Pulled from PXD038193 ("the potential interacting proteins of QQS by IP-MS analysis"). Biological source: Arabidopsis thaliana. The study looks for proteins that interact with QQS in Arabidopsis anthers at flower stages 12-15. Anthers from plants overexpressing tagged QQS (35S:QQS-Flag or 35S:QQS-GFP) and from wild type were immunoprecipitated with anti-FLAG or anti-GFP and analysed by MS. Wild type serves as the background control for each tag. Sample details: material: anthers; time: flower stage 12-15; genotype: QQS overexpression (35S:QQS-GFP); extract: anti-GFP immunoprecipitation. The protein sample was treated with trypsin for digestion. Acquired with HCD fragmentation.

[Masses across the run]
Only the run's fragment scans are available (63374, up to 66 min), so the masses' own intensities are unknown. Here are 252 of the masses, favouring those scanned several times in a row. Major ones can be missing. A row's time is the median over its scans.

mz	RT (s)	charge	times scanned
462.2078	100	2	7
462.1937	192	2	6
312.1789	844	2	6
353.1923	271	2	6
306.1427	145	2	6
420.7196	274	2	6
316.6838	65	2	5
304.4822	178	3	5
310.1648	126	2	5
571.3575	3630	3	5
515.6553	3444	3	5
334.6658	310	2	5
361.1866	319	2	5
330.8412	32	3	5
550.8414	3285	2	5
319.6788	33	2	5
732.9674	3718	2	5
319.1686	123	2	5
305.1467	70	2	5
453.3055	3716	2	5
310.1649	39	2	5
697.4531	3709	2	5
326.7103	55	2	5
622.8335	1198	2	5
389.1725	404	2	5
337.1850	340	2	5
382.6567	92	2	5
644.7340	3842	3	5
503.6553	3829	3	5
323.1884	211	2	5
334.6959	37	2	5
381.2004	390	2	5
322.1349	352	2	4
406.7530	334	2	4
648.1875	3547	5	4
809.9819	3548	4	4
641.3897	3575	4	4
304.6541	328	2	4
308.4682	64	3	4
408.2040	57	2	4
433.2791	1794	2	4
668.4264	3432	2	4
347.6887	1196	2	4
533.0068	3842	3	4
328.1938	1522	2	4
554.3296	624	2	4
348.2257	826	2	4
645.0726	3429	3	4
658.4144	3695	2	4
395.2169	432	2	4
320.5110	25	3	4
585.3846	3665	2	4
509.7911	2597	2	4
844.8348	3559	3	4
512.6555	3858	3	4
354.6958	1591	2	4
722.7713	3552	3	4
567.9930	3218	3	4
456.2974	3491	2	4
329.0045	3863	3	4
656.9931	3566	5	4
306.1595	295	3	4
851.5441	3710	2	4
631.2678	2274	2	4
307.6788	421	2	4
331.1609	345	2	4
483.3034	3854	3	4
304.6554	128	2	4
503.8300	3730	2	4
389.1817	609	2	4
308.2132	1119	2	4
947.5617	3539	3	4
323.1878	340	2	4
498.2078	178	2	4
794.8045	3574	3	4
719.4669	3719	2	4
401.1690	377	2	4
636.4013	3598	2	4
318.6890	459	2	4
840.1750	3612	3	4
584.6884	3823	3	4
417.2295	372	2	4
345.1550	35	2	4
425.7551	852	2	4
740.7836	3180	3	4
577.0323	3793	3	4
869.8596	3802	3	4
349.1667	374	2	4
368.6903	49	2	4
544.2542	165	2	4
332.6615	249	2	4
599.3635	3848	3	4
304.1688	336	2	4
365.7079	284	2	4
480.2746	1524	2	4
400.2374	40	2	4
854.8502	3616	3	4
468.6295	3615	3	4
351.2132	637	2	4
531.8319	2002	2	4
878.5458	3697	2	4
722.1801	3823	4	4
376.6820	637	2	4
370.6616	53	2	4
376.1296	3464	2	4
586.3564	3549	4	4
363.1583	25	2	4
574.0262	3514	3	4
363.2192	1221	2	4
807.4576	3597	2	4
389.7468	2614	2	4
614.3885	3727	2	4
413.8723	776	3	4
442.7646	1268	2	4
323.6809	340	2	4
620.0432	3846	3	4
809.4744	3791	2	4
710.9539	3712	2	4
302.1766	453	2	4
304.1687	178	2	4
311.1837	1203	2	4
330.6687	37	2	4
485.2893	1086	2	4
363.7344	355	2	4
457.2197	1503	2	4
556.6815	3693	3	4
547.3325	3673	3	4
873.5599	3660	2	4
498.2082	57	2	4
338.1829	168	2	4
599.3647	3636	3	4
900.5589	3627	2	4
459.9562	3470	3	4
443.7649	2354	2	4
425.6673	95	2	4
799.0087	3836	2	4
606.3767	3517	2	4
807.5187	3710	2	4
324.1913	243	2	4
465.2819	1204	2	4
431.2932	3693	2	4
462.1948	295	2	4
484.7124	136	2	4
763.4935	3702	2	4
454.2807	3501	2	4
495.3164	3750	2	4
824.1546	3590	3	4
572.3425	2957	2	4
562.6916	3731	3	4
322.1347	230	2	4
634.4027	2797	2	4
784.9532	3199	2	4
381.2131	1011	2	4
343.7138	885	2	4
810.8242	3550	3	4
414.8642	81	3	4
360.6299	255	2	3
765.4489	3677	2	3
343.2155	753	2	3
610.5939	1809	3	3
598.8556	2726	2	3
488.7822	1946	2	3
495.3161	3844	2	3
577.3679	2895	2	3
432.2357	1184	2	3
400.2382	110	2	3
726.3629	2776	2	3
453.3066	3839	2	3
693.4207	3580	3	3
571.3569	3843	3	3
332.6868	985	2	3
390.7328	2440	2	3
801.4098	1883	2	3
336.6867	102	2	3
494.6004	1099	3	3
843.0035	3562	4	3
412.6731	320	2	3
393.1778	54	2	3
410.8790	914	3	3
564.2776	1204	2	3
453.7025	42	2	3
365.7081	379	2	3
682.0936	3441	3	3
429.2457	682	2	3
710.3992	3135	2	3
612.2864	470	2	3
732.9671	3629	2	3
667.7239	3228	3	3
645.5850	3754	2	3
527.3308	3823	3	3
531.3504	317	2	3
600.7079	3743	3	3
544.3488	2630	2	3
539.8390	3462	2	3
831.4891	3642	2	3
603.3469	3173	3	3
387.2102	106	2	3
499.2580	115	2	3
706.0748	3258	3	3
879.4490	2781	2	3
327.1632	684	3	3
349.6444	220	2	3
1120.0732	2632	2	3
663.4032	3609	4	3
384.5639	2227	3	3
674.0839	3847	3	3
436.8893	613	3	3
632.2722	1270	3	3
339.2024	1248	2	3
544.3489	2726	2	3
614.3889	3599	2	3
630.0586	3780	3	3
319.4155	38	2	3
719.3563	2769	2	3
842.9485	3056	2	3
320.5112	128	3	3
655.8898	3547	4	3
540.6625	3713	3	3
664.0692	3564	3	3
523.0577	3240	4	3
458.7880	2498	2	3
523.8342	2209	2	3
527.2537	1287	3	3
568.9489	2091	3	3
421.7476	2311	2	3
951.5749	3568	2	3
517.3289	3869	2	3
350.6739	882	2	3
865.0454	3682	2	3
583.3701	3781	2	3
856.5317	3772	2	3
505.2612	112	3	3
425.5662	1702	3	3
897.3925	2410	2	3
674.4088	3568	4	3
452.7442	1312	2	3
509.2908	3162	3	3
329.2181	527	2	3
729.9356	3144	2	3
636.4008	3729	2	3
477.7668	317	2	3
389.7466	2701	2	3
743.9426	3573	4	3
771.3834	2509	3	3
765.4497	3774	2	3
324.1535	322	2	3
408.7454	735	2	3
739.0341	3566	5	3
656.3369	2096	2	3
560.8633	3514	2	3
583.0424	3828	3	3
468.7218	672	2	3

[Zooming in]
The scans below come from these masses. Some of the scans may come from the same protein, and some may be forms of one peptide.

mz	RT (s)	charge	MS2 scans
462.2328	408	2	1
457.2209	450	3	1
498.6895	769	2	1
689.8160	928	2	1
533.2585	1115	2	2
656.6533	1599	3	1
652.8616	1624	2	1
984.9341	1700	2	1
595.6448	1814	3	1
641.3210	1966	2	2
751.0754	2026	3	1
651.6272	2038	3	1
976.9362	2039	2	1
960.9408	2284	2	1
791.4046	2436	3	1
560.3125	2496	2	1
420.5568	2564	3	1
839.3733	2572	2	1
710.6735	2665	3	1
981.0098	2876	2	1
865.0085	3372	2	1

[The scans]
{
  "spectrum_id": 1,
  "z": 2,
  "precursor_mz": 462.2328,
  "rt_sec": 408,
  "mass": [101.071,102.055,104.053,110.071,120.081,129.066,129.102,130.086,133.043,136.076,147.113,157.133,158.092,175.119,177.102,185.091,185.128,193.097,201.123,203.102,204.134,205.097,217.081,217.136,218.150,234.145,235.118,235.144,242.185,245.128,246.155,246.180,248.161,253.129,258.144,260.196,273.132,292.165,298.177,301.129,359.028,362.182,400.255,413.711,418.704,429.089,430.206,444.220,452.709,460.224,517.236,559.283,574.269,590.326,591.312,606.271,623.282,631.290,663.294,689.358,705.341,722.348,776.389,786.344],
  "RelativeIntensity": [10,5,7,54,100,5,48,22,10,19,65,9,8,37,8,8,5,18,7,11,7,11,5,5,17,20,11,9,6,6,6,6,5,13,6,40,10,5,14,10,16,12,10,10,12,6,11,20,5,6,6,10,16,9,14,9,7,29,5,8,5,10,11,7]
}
Call: FGQGQSTAK
P(correct): 99%
Runners-up: -
Protein: Peptide methionine sulfoxide reductase A3 (MSRA3, Q9LY14)
Fragment annotation: imm. F (120.081), y_1 (147.113), y_1-H2O (129.102), y_1-NH3 (130.086), y_2 (218.150), y_6 (591.312), b_2 (205.097), y_8 (776.389), imm. Q (101.071), a_2 (177.102), y_2-NH3 (201.123)

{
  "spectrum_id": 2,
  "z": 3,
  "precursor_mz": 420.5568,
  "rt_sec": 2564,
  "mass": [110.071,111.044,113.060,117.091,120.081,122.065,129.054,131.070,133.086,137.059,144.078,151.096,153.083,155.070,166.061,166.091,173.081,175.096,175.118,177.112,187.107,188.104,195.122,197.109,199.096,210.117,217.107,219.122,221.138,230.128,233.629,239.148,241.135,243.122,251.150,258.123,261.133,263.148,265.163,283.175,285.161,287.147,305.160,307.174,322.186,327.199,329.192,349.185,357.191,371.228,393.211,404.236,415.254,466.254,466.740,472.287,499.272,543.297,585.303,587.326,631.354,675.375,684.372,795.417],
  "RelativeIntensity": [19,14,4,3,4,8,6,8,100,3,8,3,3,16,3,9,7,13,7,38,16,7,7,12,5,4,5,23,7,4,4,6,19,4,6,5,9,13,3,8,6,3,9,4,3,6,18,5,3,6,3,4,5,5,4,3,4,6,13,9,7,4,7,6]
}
Call: DVLHMQTIFR
P(correct): 90%
Runners-up: -
Protein: BEACH domain-containing protein C2 (BCHC2, F4IG73)
Fragment annotation: imm. H (110.071), a_2 (187.107), y_2-NH3 (305.160), y_1 (175.118), y_6 (795.417), y_7^2 (466.740), imm. F (120.081), y_2 (322.186), y_2-NH3^2 (153.083)

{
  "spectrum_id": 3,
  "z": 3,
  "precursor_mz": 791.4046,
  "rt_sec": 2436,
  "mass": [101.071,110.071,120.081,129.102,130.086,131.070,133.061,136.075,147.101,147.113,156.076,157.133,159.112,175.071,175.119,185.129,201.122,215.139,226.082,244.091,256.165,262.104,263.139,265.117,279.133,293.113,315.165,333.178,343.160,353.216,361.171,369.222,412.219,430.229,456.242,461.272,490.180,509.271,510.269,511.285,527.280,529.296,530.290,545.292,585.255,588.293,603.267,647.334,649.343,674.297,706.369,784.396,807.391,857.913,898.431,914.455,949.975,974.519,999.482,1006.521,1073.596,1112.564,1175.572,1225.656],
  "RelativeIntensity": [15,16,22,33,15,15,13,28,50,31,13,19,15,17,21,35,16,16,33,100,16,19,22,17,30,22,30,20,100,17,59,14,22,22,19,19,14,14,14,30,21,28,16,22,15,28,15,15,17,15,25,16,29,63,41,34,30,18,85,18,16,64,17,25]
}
Call: SSSVIAITSDGEIITGGHADNSIK
P(correct): 99%
Runners-up: -
Protein: BEACH domain-containing protein C2 (BCHC2, F4IG73)
Fragment annotation: b_4-H2O (343.160), b_3-H2O (244.091), y_10 (999.482), y_11 (1112.564), y_17^2 (857.913), b_4 (361.171), y_9 (898.431), IA internal (185.129), y_18^2 (914.455), y_1-H2O (129.102), y_1 (147.113), y_6-H2O^2 (315.165), y_19^2 (949.975), y_16^2 (807.391), y_14^2 (706.369), y_12 (1225.656), b_6 (545.292), b_6-H2O (527.280), a_4 (333.178), y_4 (461.272), b_5-H2O (456.242), IA-CO internal (157.133), b_3 (262.104), y_20^2 (1006.521), b_2 (175.071), SI internal (201.122), y_7 (784.396), imm. H (110.071), IT internal (215.139), y_1-NH3 (130.086), y_6 (647.334)

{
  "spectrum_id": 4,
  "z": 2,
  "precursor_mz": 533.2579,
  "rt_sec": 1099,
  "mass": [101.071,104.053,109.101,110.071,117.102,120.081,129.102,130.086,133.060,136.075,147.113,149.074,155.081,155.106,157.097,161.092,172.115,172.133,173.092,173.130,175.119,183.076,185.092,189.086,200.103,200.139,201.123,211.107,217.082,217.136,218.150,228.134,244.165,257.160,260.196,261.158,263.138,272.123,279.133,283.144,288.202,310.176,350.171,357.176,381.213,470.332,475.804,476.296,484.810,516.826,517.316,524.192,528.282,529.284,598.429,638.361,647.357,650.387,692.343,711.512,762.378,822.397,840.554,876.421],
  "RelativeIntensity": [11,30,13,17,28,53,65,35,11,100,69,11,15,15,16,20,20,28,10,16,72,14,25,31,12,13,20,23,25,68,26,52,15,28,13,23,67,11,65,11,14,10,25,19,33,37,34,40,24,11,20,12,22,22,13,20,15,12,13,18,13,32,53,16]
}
Call: TSNDLEMVR selected as M+1
P(correct): 70%
Runners-up: something else, 30%
Protein: BEACH domain-containing protein C2 (BCHC2, F4IG73), if the peptide is right
Fragment annotation: y_1 (175.119), b_2 (189.086), imm. M (104.053), y_2-NH3 (257.160), a_2 (161.092), y_7 (876.421), y_5 (647.357), y_6 (762.378)

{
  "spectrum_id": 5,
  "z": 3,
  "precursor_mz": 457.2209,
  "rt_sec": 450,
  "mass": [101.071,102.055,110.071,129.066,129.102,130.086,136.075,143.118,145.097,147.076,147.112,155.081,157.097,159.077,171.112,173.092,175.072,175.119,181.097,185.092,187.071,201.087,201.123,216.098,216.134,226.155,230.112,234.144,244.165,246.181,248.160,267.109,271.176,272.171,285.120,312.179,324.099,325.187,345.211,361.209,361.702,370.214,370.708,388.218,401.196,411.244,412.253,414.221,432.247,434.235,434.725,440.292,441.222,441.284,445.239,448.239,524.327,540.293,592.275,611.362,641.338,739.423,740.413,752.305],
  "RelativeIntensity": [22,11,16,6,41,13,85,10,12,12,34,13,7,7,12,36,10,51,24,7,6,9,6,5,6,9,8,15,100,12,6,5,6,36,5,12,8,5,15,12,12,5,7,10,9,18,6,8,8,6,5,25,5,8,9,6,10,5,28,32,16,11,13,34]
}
Call: AEEHHQQYLSK
P(correct): 90%
Runners-up: -
Protein: Peptide methionine sulfoxide reductase A3 (MSRA3, Q9LY14) (or a close relative)
Fragment annotation: imm. Y (136.075), y_1-H2O (129.102), a_2 (173.092), y_1 (147.112), imm. Q (101.071), imm. H (110.071), y_2 (234.144), y_1-NH3 (130.086), imm. E (102.055), b_2 (201.087), y_2-H2O (216.134)

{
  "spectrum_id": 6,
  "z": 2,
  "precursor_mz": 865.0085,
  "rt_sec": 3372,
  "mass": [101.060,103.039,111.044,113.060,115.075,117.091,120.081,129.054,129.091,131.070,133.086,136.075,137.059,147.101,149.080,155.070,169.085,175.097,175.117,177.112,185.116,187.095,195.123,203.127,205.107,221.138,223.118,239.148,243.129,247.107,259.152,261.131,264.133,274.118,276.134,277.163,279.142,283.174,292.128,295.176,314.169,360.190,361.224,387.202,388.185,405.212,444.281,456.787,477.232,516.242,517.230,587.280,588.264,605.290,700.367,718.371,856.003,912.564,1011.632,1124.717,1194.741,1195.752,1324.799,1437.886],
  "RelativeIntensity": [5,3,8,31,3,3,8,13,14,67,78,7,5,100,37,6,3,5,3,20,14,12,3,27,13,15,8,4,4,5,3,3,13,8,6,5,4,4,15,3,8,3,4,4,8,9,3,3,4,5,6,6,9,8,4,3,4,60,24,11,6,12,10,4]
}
Call: QYIEAIVPPFIAVLR
P(correct): 99%
Runners-up: -
Protein: BEACH domain-containing protein C2 (BCHC2, F4IG73)
Fragment annotation: y_8 (912.564), y_9 (1011.632), b_2 (292.128), a_2 (264.133), y_11 (1195.752), y_10 (1124.717), y_12 (1324.799), b_3 (405.212), b_5-NH3 (588.264), b_5 (605.290), IEA internal (314.169), imm. F (120.081), b_2-H2O (274.118), b_3-NH3 (388.185), imm. Y (136.075), b_4-NH3 (517.230), b_5-H2O (587.280), b_4-H2O (516.242), y_13 (1437.886), YIEA internal (477.232), prec-H2O^2 (856.003), b_3-H2O (387.202), b_6-H2O (700.367), y_1 (175.117), y_8^2 (456.787), b_6 (718.371)

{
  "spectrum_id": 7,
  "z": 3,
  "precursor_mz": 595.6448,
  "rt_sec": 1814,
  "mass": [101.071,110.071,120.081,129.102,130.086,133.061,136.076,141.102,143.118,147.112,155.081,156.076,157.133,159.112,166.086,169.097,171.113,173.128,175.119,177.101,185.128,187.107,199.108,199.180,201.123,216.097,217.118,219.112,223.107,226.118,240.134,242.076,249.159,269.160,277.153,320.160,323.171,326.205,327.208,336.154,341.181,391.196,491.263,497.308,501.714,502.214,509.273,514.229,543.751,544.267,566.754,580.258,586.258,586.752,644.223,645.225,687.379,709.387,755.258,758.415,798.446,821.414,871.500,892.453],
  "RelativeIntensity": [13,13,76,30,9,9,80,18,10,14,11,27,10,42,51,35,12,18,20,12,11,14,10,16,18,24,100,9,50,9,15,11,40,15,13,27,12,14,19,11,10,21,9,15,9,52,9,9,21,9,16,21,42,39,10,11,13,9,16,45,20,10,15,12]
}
Call: GPGGDVAPVAAPAPAATPAPT
P(correct): 55%
Runners-up: VSLYQDAHIPGNFVPK, 10%; something else, 35%
Protein: Large ribosomal subunit protein eL19x (RPL19A, Q9SRX2), if the peptide is right
Fragment annotation (first sequence): y_2 (217.118), b_11 (892.453), b_2 (155.081), b_10 (821.414), y_2-H2O (199.108)

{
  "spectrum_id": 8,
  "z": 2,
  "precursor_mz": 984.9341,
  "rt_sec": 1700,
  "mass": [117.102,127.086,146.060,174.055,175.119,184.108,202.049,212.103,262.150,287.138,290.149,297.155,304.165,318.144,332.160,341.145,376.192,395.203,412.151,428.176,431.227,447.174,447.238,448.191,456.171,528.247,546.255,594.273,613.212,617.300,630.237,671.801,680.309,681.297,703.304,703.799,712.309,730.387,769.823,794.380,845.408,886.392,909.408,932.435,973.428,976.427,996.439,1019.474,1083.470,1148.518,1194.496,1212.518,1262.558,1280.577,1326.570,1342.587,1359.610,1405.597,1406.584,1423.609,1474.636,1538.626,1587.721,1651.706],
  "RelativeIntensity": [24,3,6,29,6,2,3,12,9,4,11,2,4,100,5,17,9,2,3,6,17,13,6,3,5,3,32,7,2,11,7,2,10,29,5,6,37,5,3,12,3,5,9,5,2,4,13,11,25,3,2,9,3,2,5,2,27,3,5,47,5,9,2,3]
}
Call: VW[Dioxidation]LDPNESSDISM[Oxidation]ANSR
P(correct): 90%
Runners-up: -
Protein: Large ribosomal subunit protein eL19x (RPL19A, Q9SRX2)
Fragment annotation: b_2 (318.144), y_13 (1423.609), y_13^2 (712.309), b_4 (546.255), y_6 (681.297), y_13-CH4SO (1359.610), y_10 (1083.470), PNE internal (341.145), b_3 (431.227), y_9 (996.439), PN internal (212.103), y_7 (794.380), y_6-CH4SO (617.300), y_10-CH4SO (1019.474), a_2 (290.149), y_13-CH4SO^2 (680.309), y_8 (909.408), y_2 (262.150), y_3 (376.192), y_14 (1538.626), y_11 (1212.518), PNESSD internal (630.237), y_13-NH3^2 (703.799), y_1 (175.119), PNES internal (428.176), y_13-H2O^2 (703.304), y_13-NH3 (1406.584), W[Dioxidation]L internal (332.160), b_7 (886.392), y_14-CH4SO (1474.636), y_7-CH4SO (730.387), DPNE internal (456.171), prec-NH3^2 (976.427), W[Dioxidation]L-CO internal (304.165), y_15 (1651.706), y_11-CH4SO (1148.518), y_8-CH4SO (845.408), b_4-H2O (528.247), y_14^2 (769.823), y_13-H2O (1405.597), y_12-CH4SO (1262.558), y_15-CH4SO (1587.721), b_8 (973.428), y_11-H2O (1194.496), PN-CO internal (184.108)

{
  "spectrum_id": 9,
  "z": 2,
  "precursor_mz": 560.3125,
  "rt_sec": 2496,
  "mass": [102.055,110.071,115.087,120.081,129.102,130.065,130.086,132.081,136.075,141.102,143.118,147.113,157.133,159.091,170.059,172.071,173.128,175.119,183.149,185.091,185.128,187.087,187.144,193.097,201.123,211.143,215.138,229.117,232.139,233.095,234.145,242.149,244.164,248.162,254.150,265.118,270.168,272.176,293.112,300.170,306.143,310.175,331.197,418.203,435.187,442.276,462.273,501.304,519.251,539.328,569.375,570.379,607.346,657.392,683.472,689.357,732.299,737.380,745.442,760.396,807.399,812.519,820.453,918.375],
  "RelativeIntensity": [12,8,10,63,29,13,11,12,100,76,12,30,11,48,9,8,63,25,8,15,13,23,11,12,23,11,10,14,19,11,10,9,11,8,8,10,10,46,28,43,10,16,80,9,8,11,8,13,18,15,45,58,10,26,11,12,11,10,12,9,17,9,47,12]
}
Call: LWYGVGLPSK
P(correct): 99%
Runners-up: -
Protein: BEACH domain-containing protein C2 (BCHC2, F4IG73) (or a close relative)
Fragment annotation: imm. Y (136.075), y_3 (331.197), imm. W (159.091), y_8 (820.453), a_2 (272.176), b_2 (300.170), y_1 (147.113), y_1-H2O (129.102), y_7 (657.392), y_5 (501.304), y_1-NH3 (130.086), y_2 (234.145), y_5-H2O^2 (242.149)
Another precursor seems to contribute: VDDHIGVAIAGLTADGR, charge 3, m/z 560.63; its peaks: y_1 (175.119), y_2 (232.139), y_4 (418.203), y_5 (519.251), y_7 (689.357), y_8 (760.396), b_8 (807.399)

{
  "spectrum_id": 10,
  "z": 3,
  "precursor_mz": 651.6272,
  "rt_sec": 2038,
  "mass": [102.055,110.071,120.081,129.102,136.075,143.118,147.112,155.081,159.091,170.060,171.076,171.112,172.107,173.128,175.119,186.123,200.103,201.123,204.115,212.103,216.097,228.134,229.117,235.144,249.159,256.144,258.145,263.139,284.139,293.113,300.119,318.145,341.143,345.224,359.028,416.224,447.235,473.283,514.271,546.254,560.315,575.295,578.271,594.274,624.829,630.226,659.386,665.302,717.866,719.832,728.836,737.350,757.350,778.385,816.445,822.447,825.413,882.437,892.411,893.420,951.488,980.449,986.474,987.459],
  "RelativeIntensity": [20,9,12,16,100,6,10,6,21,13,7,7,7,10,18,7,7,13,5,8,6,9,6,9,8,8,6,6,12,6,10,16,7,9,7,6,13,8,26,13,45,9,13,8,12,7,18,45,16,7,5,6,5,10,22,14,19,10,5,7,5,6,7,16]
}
Relative to scan 8, this peptide measures about 15.99 Da lighter. Recurring here: scan 8's b_2, b_4 and y_1. Shifted by that mass: scan 8's y_6 to 665.302, y_7 to 778.385, y_8 to 893.420, y_9 to 980.449.
Call: VW[Dioxidation]LDPNESSDISMANSR
P(correct): 90%
Runners-up: -
Protein: Large ribosomal subunit protein eL19x (RPL19A, Q9SRX2)
Fragment annotation: y_6 (665.302), imm. W (159.091), imm. E (102.055), y_1 (175.119), b_2 (318.145), b_4 (546.254), y_4 (447.235), y_5 (578.271), y_7 (778.385), y_8 (893.420), PNE internal (341.143), y_9 (980.449), b_6 (757.350)

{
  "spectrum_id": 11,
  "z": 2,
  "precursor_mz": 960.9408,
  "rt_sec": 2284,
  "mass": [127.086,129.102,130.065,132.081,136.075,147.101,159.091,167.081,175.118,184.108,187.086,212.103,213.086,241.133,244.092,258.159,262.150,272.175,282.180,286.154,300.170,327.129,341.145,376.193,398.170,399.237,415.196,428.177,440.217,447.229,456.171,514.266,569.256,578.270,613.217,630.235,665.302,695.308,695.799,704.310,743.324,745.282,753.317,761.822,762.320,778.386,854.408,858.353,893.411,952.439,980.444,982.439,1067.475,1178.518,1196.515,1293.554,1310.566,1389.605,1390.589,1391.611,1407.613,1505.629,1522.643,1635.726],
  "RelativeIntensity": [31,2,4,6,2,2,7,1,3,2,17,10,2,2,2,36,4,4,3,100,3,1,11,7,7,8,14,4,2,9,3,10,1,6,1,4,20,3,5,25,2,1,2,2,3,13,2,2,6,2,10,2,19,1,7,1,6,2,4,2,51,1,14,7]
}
Relative to scan 10, this peptide measures about 31.99 Da lighter. The peaks in common include that scan's y_1, y_4, y_5, y_6, y_7, y_8 and y_9. Moved by the same mass: that scan's b_2 to 286.154, b_4 to 514.266.
Call: VWLDPNESSDISMANSR
P(correct): 99%
Runners-up: -
Protein: Large ribosomal subunit protein eL19x (RPL19A, Q9SRX2)
Fragment annotation: b_2 (286.154), y_13 (1407.613), a_2 (258.159), y_13^2 (704.310), y_6 (665.302), y_10 (1067.475), WLD internal (415.196), y_14 (1522.643), y_7 (778.386), PNE internal (341.145), PN internal (212.103), y_9 (980.444), b_4 (514.266), y_4 (447.229), b_3 (399.237), y_15 (1635.726), imm. W (159.091), y_11 (1196.515), y_3 (376.193), y_5 (578.270), y_8 (893.411), y_12 (1310.566), y_13-NH3^2 (695.799), WL-CO internal (272.175), PNES internal (428.177), PNESSD internal (630.235), y_13-NH3 (1390.589), y_2 (262.150), y_1 (175.118), WL internal (300.170), DPNE internal (456.171), y_13-H2O^2 (695.308), y_14^2 13C (762.320), y_14^2 (761.822), b_7 (854.408), y_14-NH3^2 (753.317), y_13-H2O (1389.605), DP internal (213.086), NE internal (244.092), PN-CO internal (184.108), DPN internal (327.129), y_11-H2O (1178.518)

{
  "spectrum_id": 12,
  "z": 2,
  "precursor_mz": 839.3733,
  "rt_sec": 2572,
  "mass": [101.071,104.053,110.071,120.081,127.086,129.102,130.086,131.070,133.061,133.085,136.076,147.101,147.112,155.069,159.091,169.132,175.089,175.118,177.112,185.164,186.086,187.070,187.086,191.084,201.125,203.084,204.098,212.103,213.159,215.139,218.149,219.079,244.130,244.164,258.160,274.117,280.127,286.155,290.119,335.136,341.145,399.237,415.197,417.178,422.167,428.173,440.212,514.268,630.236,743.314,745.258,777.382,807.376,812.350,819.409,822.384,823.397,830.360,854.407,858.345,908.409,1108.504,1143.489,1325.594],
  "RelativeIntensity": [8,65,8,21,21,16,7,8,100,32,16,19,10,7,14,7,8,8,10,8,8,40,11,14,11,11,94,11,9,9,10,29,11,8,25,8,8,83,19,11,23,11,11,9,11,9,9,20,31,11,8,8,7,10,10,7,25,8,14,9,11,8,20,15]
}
Against scan 11, this peptide measures about 243.13 Da lighter. Recurring here: that scan's b_2, b_3, b_4 and b_7. Moved by the same mass: scan 11's y_3 to 133.061 (y_1 here), y_4 to 204.098 (y_2 here), y_5 to 335.136 (y_3 here), y_6 to 422.167 (y_4 here).
Call: VWLDPNESSDISMAN
P(correct): 99%
Runners-up: -
Protein: Large ribosomal subunit protein eL19x (RPL19A, Q9SRX2)
Fragment annotation: y_1 (133.061), y_2 (204.098), b_2 (286.155), imm. M (104.053), y_2-NH3 (187.070), PNESSD internal (630.236), SM internal (219.079), a_2 (258.160), PNE internal (341.145), b_4 (514.268), b_10 (1143.489), b_12-H2O (1325.594), b_7 (854.407), imm. W (159.091), SM-CO internal (191.084), y_3 (335.136), PN internal (212.103), MA internal (203.084), WLD internal (415.197), b_3 (399.237), y_4 (422.167), IS internal (201.125), LDPN internal (440.212), prec-H2O^2 (830.360), y_2-H2O (186.086), MA-CO internal (175.089)

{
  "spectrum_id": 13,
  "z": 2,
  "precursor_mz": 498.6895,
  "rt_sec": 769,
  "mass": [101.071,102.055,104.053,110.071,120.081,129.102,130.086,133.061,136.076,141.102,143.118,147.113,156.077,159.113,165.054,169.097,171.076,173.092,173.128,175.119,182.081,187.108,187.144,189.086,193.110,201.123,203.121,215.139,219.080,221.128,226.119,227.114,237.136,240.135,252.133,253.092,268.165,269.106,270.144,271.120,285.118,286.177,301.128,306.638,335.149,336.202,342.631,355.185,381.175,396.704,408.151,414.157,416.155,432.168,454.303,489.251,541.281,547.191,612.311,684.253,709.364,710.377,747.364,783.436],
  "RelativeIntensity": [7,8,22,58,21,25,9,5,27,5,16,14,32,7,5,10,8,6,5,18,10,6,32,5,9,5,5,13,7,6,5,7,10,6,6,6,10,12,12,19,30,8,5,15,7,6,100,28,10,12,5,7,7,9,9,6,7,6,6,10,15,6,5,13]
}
Call: HMYHDMY
P(correct): 90%
Runners-up: -
Protein: Large ribosomal subunit protein eL19x (RPL19A, Q9SRX2) (or a close relative)
Fragment annotation: b_5^2 (342.631), imm. H (110.071), b_4^2 (285.118), imm. Y (136.076), imm. M (104.053), b_2 (269.106), y_1 (182.081), b_5 (684.253), b_3 (432.168), b_3-H2O (414.157), YHD internal (416.155), y_4-H2O (547.191), b_6^2 (408.151)

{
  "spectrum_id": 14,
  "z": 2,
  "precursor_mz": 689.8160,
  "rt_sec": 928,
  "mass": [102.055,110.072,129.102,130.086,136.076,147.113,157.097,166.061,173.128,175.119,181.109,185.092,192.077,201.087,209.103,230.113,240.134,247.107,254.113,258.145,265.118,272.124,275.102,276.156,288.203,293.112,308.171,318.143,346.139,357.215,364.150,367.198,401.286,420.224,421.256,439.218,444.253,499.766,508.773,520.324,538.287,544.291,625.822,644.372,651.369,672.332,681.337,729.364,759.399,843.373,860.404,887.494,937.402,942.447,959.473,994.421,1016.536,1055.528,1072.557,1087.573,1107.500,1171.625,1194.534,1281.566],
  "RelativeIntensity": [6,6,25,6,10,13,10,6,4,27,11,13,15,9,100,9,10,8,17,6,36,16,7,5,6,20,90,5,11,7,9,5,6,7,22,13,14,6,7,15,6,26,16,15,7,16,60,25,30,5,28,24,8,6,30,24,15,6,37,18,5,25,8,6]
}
Call: PSSLGGGGSGSDSWK
P(correct): 90%
Runners-up: -
Protein: BEACH domain-containing protein C2 (BCHC2, F4IG73)
Fragment annotation: y_1-H2O (129.102), y_11 (994.421), b_3-H2O (254.113), b_3 (272.124), b_2 (185.092), y_1 (147.113), a_2 (157.097), y_10 (937.402), y_13 (1194.534), y_3 (420.224), y_1-NH3 (130.086), y_14 (1281.566), y_12 (1107.500), b_4-H2O (367.198)

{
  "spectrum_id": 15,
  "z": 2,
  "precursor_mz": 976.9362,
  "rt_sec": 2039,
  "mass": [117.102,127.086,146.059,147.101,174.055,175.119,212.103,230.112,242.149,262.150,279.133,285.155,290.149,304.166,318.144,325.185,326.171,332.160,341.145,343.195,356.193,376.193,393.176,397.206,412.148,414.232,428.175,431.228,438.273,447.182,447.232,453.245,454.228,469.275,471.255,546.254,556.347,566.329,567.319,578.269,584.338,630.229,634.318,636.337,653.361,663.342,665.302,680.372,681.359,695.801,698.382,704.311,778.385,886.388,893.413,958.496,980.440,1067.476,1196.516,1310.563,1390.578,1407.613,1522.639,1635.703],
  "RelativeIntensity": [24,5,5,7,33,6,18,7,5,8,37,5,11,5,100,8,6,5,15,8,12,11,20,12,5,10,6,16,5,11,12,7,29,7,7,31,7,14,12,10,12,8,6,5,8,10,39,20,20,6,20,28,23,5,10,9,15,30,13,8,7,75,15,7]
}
Same neutral mass as scan 10, at another charge and at about the same time. The peaks in common include scan 10's b_4, y_1, y_4, y_5, y_6, y_7, y_8 and y_9.
Call: VW[Dioxidation]LDPNESSDISMANSR
P(correct): 90%
Runners-up: -
Protein: Large ribosomal subunit protein eL19x (RPL19A, Q9SRX2)
Fragment annotation: b_2 (318.144), y_13 (1407.613), y_6 (665.302), b_4 (546.254), y_10 (1067.476), y_13^2 (704.311), y_7 (778.385), PN internal (212.103), b_3 (431.228), PNE internal (341.145), y_14 (1522.639), y_9 (980.440), y_11 (1196.516), y_4 (447.232), y_3 (376.193), a_2 (290.149), y_5 (578.269), y_8 (893.413), y_2 (262.150), y_12 (1310.563), y_13-NH3 (1390.578), LDP internal (326.171), y_1 (175.119), PNES internal (428.175), y_13-NH3^2 (695.801), W[Dioxidation]L-CO internal (304.166), W[Dioxidation]L internal (332.160), b_7 (886.388)

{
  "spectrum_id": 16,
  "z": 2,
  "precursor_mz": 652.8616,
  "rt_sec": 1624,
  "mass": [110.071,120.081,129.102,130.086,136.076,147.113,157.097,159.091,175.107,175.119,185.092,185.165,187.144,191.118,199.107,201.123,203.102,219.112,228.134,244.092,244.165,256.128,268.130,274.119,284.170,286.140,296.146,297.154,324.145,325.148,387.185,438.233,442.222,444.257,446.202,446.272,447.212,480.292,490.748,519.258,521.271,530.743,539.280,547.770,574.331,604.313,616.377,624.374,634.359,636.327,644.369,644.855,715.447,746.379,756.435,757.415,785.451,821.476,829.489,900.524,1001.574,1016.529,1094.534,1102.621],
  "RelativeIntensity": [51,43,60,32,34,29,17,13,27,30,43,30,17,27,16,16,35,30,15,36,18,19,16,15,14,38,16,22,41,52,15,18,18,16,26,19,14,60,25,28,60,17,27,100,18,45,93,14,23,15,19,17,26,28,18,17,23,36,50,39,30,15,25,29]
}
Call: TTTTANVGLSLAR
P(correct): 99%
Runners-up: -
Protein: Septum site-determining protein minD homolog, chloroplastic (MIND1, Q9MBA2)
Fragment annotation: y_6 (616.377), y_8 (829.489), b_2-H2O (185.092), y_9 (900.524), b_3-H2O (286.140), b_2 (203.102), y_10 (1001.574), y_1 (175.119), y_11 (1102.621), a_2 (175.107), y_7 (715.447), y_4 (446.272), b_4-H2O (387.185)

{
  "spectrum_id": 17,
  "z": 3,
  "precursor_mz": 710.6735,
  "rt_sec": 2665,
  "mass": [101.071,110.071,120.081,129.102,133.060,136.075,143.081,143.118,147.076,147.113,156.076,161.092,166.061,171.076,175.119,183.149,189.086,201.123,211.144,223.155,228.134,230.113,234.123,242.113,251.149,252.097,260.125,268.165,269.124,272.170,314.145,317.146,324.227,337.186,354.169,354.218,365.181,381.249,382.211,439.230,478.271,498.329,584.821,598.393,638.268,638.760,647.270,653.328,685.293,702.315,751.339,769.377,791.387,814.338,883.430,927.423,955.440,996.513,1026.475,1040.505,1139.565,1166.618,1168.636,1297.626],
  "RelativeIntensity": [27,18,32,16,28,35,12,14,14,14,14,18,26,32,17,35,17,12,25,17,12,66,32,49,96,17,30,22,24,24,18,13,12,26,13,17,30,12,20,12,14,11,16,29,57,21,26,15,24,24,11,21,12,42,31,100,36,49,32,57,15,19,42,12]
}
Call: TSAMSAAAAASALAGEGTAHMPR
P(correct): 90%
Runners-up: -
Protein: BEACH domain-containing protein C2 (BCHC2, F4IG73)
Fragment annotation: y_20-NH3^2 (927.423), SAA internal (230.113), b_3-H2O (242.113), y_9 (955.440), y_10 (1026.475), b_2-H2O (171.076), b_3 (260.125), y_2 (272.170), y_7 (769.377), a_2 (161.092), imm. H (110.071), y_1 (175.119), b_2 (189.086), y_11 (1139.565), y_17^2 (791.387), y_13 (1297.626)

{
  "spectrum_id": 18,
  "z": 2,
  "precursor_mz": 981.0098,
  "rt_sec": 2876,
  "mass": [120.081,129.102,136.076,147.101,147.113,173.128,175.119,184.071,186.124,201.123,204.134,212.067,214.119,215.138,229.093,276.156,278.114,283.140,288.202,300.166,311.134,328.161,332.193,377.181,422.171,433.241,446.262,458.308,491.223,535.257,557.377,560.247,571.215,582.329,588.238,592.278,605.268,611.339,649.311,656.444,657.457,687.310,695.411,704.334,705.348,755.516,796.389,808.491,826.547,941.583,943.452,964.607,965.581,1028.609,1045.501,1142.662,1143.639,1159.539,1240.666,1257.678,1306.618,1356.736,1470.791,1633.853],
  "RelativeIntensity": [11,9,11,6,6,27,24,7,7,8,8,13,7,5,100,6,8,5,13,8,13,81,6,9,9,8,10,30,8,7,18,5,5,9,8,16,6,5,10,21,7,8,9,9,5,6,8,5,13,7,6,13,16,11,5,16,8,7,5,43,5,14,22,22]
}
Call: NNVYNVDNSDAVVVGIIR
P(correct): 99%
Runners-up: -
Protein: BEACH domain-containing protein C2 (BCHC2, F4IG73)
Fragment annotation: b_2 (229.093), b_3 (328.161), y_12 (1257.678), y_4 (458.308), y_1 (175.119), y_15 (1633.853), y_14 (1470.791), y_6 (656.444), y_5 (557.377), y_11 (1142.662), y_13 (1356.736), y_8 (826.547), b_2-NH3 (212.067), y_2 (288.202), b_3-NH3 (311.134), y_10 (1028.609), imm. Y (136.076), b_6 (704.334), NVY internal (377.181), YN internal (278.114), b_5-NH3 (588.238), b_4 (491.223), a_3 (300.166), b_6-NH3 (687.310), y_9 (941.583), NV-CO internal (186.124), NV internal (214.119), b_5 (605.268), y_7 (755.516)

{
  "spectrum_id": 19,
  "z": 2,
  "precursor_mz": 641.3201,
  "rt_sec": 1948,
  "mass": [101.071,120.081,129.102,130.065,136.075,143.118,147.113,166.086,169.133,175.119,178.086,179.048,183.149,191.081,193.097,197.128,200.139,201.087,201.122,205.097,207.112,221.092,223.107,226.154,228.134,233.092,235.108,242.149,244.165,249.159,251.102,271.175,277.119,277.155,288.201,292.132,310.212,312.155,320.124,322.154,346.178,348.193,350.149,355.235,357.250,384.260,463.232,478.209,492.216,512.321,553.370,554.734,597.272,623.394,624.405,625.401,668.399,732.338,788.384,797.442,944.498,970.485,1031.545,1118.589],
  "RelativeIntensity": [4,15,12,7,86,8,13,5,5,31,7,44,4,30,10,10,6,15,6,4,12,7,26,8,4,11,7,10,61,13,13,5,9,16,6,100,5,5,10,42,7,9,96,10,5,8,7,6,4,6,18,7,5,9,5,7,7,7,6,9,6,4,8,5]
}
Call: YSSFEDPVIPK
P(correct): 99%
Runners-up: -
Protein: BEACH domain-containing protein C2 (BCHC2, F4IG73)
Fragment annotation: imm. Y (136.075), y_2 (244.165), a_2 (223.107), y_5 (553.370), imm. F (120.081), b_2 (251.102), y_1 (147.113), y_1-H2O (129.102), b_2-H2O (233.092), b_3-H2O (320.124), y_7 (797.442), y_2-H2O (226.154), y_9 (1031.545), y_6 (668.399), y_8 (944.498), DPV internal (312.155), y_3 (357.250), PVI internal (310.212)

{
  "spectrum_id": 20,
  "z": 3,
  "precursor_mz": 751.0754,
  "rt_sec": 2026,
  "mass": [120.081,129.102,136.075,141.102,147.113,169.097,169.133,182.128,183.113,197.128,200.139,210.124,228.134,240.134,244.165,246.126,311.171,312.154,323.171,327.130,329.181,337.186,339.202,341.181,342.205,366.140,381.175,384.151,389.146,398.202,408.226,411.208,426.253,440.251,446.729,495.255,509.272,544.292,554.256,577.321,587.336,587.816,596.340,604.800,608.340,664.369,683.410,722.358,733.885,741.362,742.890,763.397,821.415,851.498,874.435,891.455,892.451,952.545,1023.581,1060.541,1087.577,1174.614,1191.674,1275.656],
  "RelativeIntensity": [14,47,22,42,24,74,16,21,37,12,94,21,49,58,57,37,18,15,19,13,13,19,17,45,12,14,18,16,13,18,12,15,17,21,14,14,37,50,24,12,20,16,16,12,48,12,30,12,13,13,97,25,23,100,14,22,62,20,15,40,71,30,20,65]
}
Call: GPGGDVAPVAAPAPAATPAPTAAVPK
P(correct): 90%
Runners-up: -
Protein: Large ribosomal subunit protein eL19x (RPL19A, Q9SRX2)
Fragment annotation: y_9 (851.498), b_11 (892.451), AAP internal (240.134), y_2 (244.165), y_1-H2O (129.102), PAAT internal (341.181), b_13 (1060.541), PAPAAT internal (509.272), y_7 (683.410), b_7 (554.256), y_1 (147.113), b_10 (821.415), PTAAV internal (440.251), y_10 (952.545), y_13-H2O^2 (587.336), y_13 (1191.674), APAP internal (337.186), AAPA internal (311.171), APVA internal (339.202), y_9^2 (426.253), y_13^2 (596.340), b_5 (384.151), y_11 (1023.581), b_5-H2O (366.140), b_11-H2O (874.435), PGGD internal (327.130), PAPAA internal (408.226), y_7^2 (342.205)

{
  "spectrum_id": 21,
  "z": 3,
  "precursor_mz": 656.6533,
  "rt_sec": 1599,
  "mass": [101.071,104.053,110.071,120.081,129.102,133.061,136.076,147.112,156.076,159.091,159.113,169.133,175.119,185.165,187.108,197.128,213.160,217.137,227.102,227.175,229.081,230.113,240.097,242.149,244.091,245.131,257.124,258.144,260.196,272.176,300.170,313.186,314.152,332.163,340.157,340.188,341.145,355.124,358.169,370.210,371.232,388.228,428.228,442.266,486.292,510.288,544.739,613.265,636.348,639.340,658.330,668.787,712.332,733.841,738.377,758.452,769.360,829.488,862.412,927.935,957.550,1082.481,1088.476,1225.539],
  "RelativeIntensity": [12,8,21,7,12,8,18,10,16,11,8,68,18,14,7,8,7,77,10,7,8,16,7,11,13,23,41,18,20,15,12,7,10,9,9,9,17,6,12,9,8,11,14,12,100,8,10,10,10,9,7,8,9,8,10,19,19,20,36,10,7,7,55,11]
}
Call: IMSVAIQHPGNNEELC[Carbamidomethyl]R
P(correct): 99%
Runners-up: -
Protein: BEACH domain-containing protein C2 (BCHC2, F4IG73)
Fragment annotation: a_2 (217.137), y_9 (1088.476), y_15^2 (862.412), b_2 (245.131), imm. H (110.071), y_13^2 (769.360), SVA internal (258.144), y_1 (175.119), imm. Q (101.071), y_10 (1225.539), y_10^2 (613.265), y_9^2 (544.739), y_16^2 (927.935), b_3-H2O (314.152), b_3 (332.163), y_12^2 (733.841), y_11-NH3^2 (668.787), imm. M (104.053), AIQ internal (313.186)

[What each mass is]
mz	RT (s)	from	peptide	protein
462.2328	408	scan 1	FGQGQSTAK	MSRA3
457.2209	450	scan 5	AEEHHQQYLSK	MSRA3 (or a close relative)
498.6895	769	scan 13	HMYHDMY	RPL19A (or a close relative)
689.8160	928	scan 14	PSSLGGGGSGSDSWK	BCHC2
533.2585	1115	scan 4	TSNDLEMVR selected as M+1 (uncertain)	BCHC2, if the peptide is right
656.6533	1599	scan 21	IMSVAIQHPGNNEELC[Carbamidomethyl]R	BCHC2
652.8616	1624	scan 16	TTTTANVGLSLAR	MIND1
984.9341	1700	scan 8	VW[Dioxidation]LDPNESSDISM[Oxidation]ANSR	RPL19A
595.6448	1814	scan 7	GPGGDVAPVAAPAPAATPAPT (uncertain)	RPL19A, if the peptide is right
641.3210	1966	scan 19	YSSFEDPVIPK	BCHC2
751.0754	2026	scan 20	GPGGDVAPVAAPAPAATPAPTAAVPK	RPL19A
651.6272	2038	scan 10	VW[Dioxidation]LDPNESSDISMANSR	RPL19A
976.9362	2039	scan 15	VW[Dioxidation]LDPNESSDISMANSR	RPL19A
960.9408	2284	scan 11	VWLDPNESSDISMANSR	RPL19A
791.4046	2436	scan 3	SSSVIAITSDGEIITGGHADNSIK	BCHC2
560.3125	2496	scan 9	LWYGVGLPSK	BCHC2 (or a close relative)
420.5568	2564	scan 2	DVLHMQTIFR	BCHC2
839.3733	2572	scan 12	VWLDPNESSDISMAN	RPL19A
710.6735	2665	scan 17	TSAMSAAAAASALAGEGTAHMPR	BCHC2
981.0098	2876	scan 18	NNVYNVDNSDAVVVGIIR	BCHC2
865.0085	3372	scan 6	QYIEAIVPPFIAVLR	BCHC2

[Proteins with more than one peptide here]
- Scans 1 and 5: 2 peptides of Peptide methionine sulfoxide reductase A3 (MSRA3, Q9LY14). These scans cover residues 170-180 and 184-192 of its 202 residues. 1 of the peptides could also come from a close relative.
- Scans 2, 3, 6, 9, 14, 17, 18, 19 and 21: 9 peptides of BEACH domain-containing protein C2 (BCHC2, F4IG73). These scans cover residues 425-447, 723-739, 1130-1147, 1549-1573, 1736-1750, 2363-2373, 2569-2578 and 2683-2706 of its 3001 residues. 1 of the peptides could also come from a close relative. Scan 4 may belong here too.
- Scans 8, 10, 11, 12, 13, 15 and 20: 4 peptides of Large ribosomal subunit protein eL19x (RPL19A, Q9SRX2). These scans cover residues 22-38, 118-124 and 184-209 of its 214 residues. 1 of the peptides could also come from a close relative. Scan 7 may belong here too.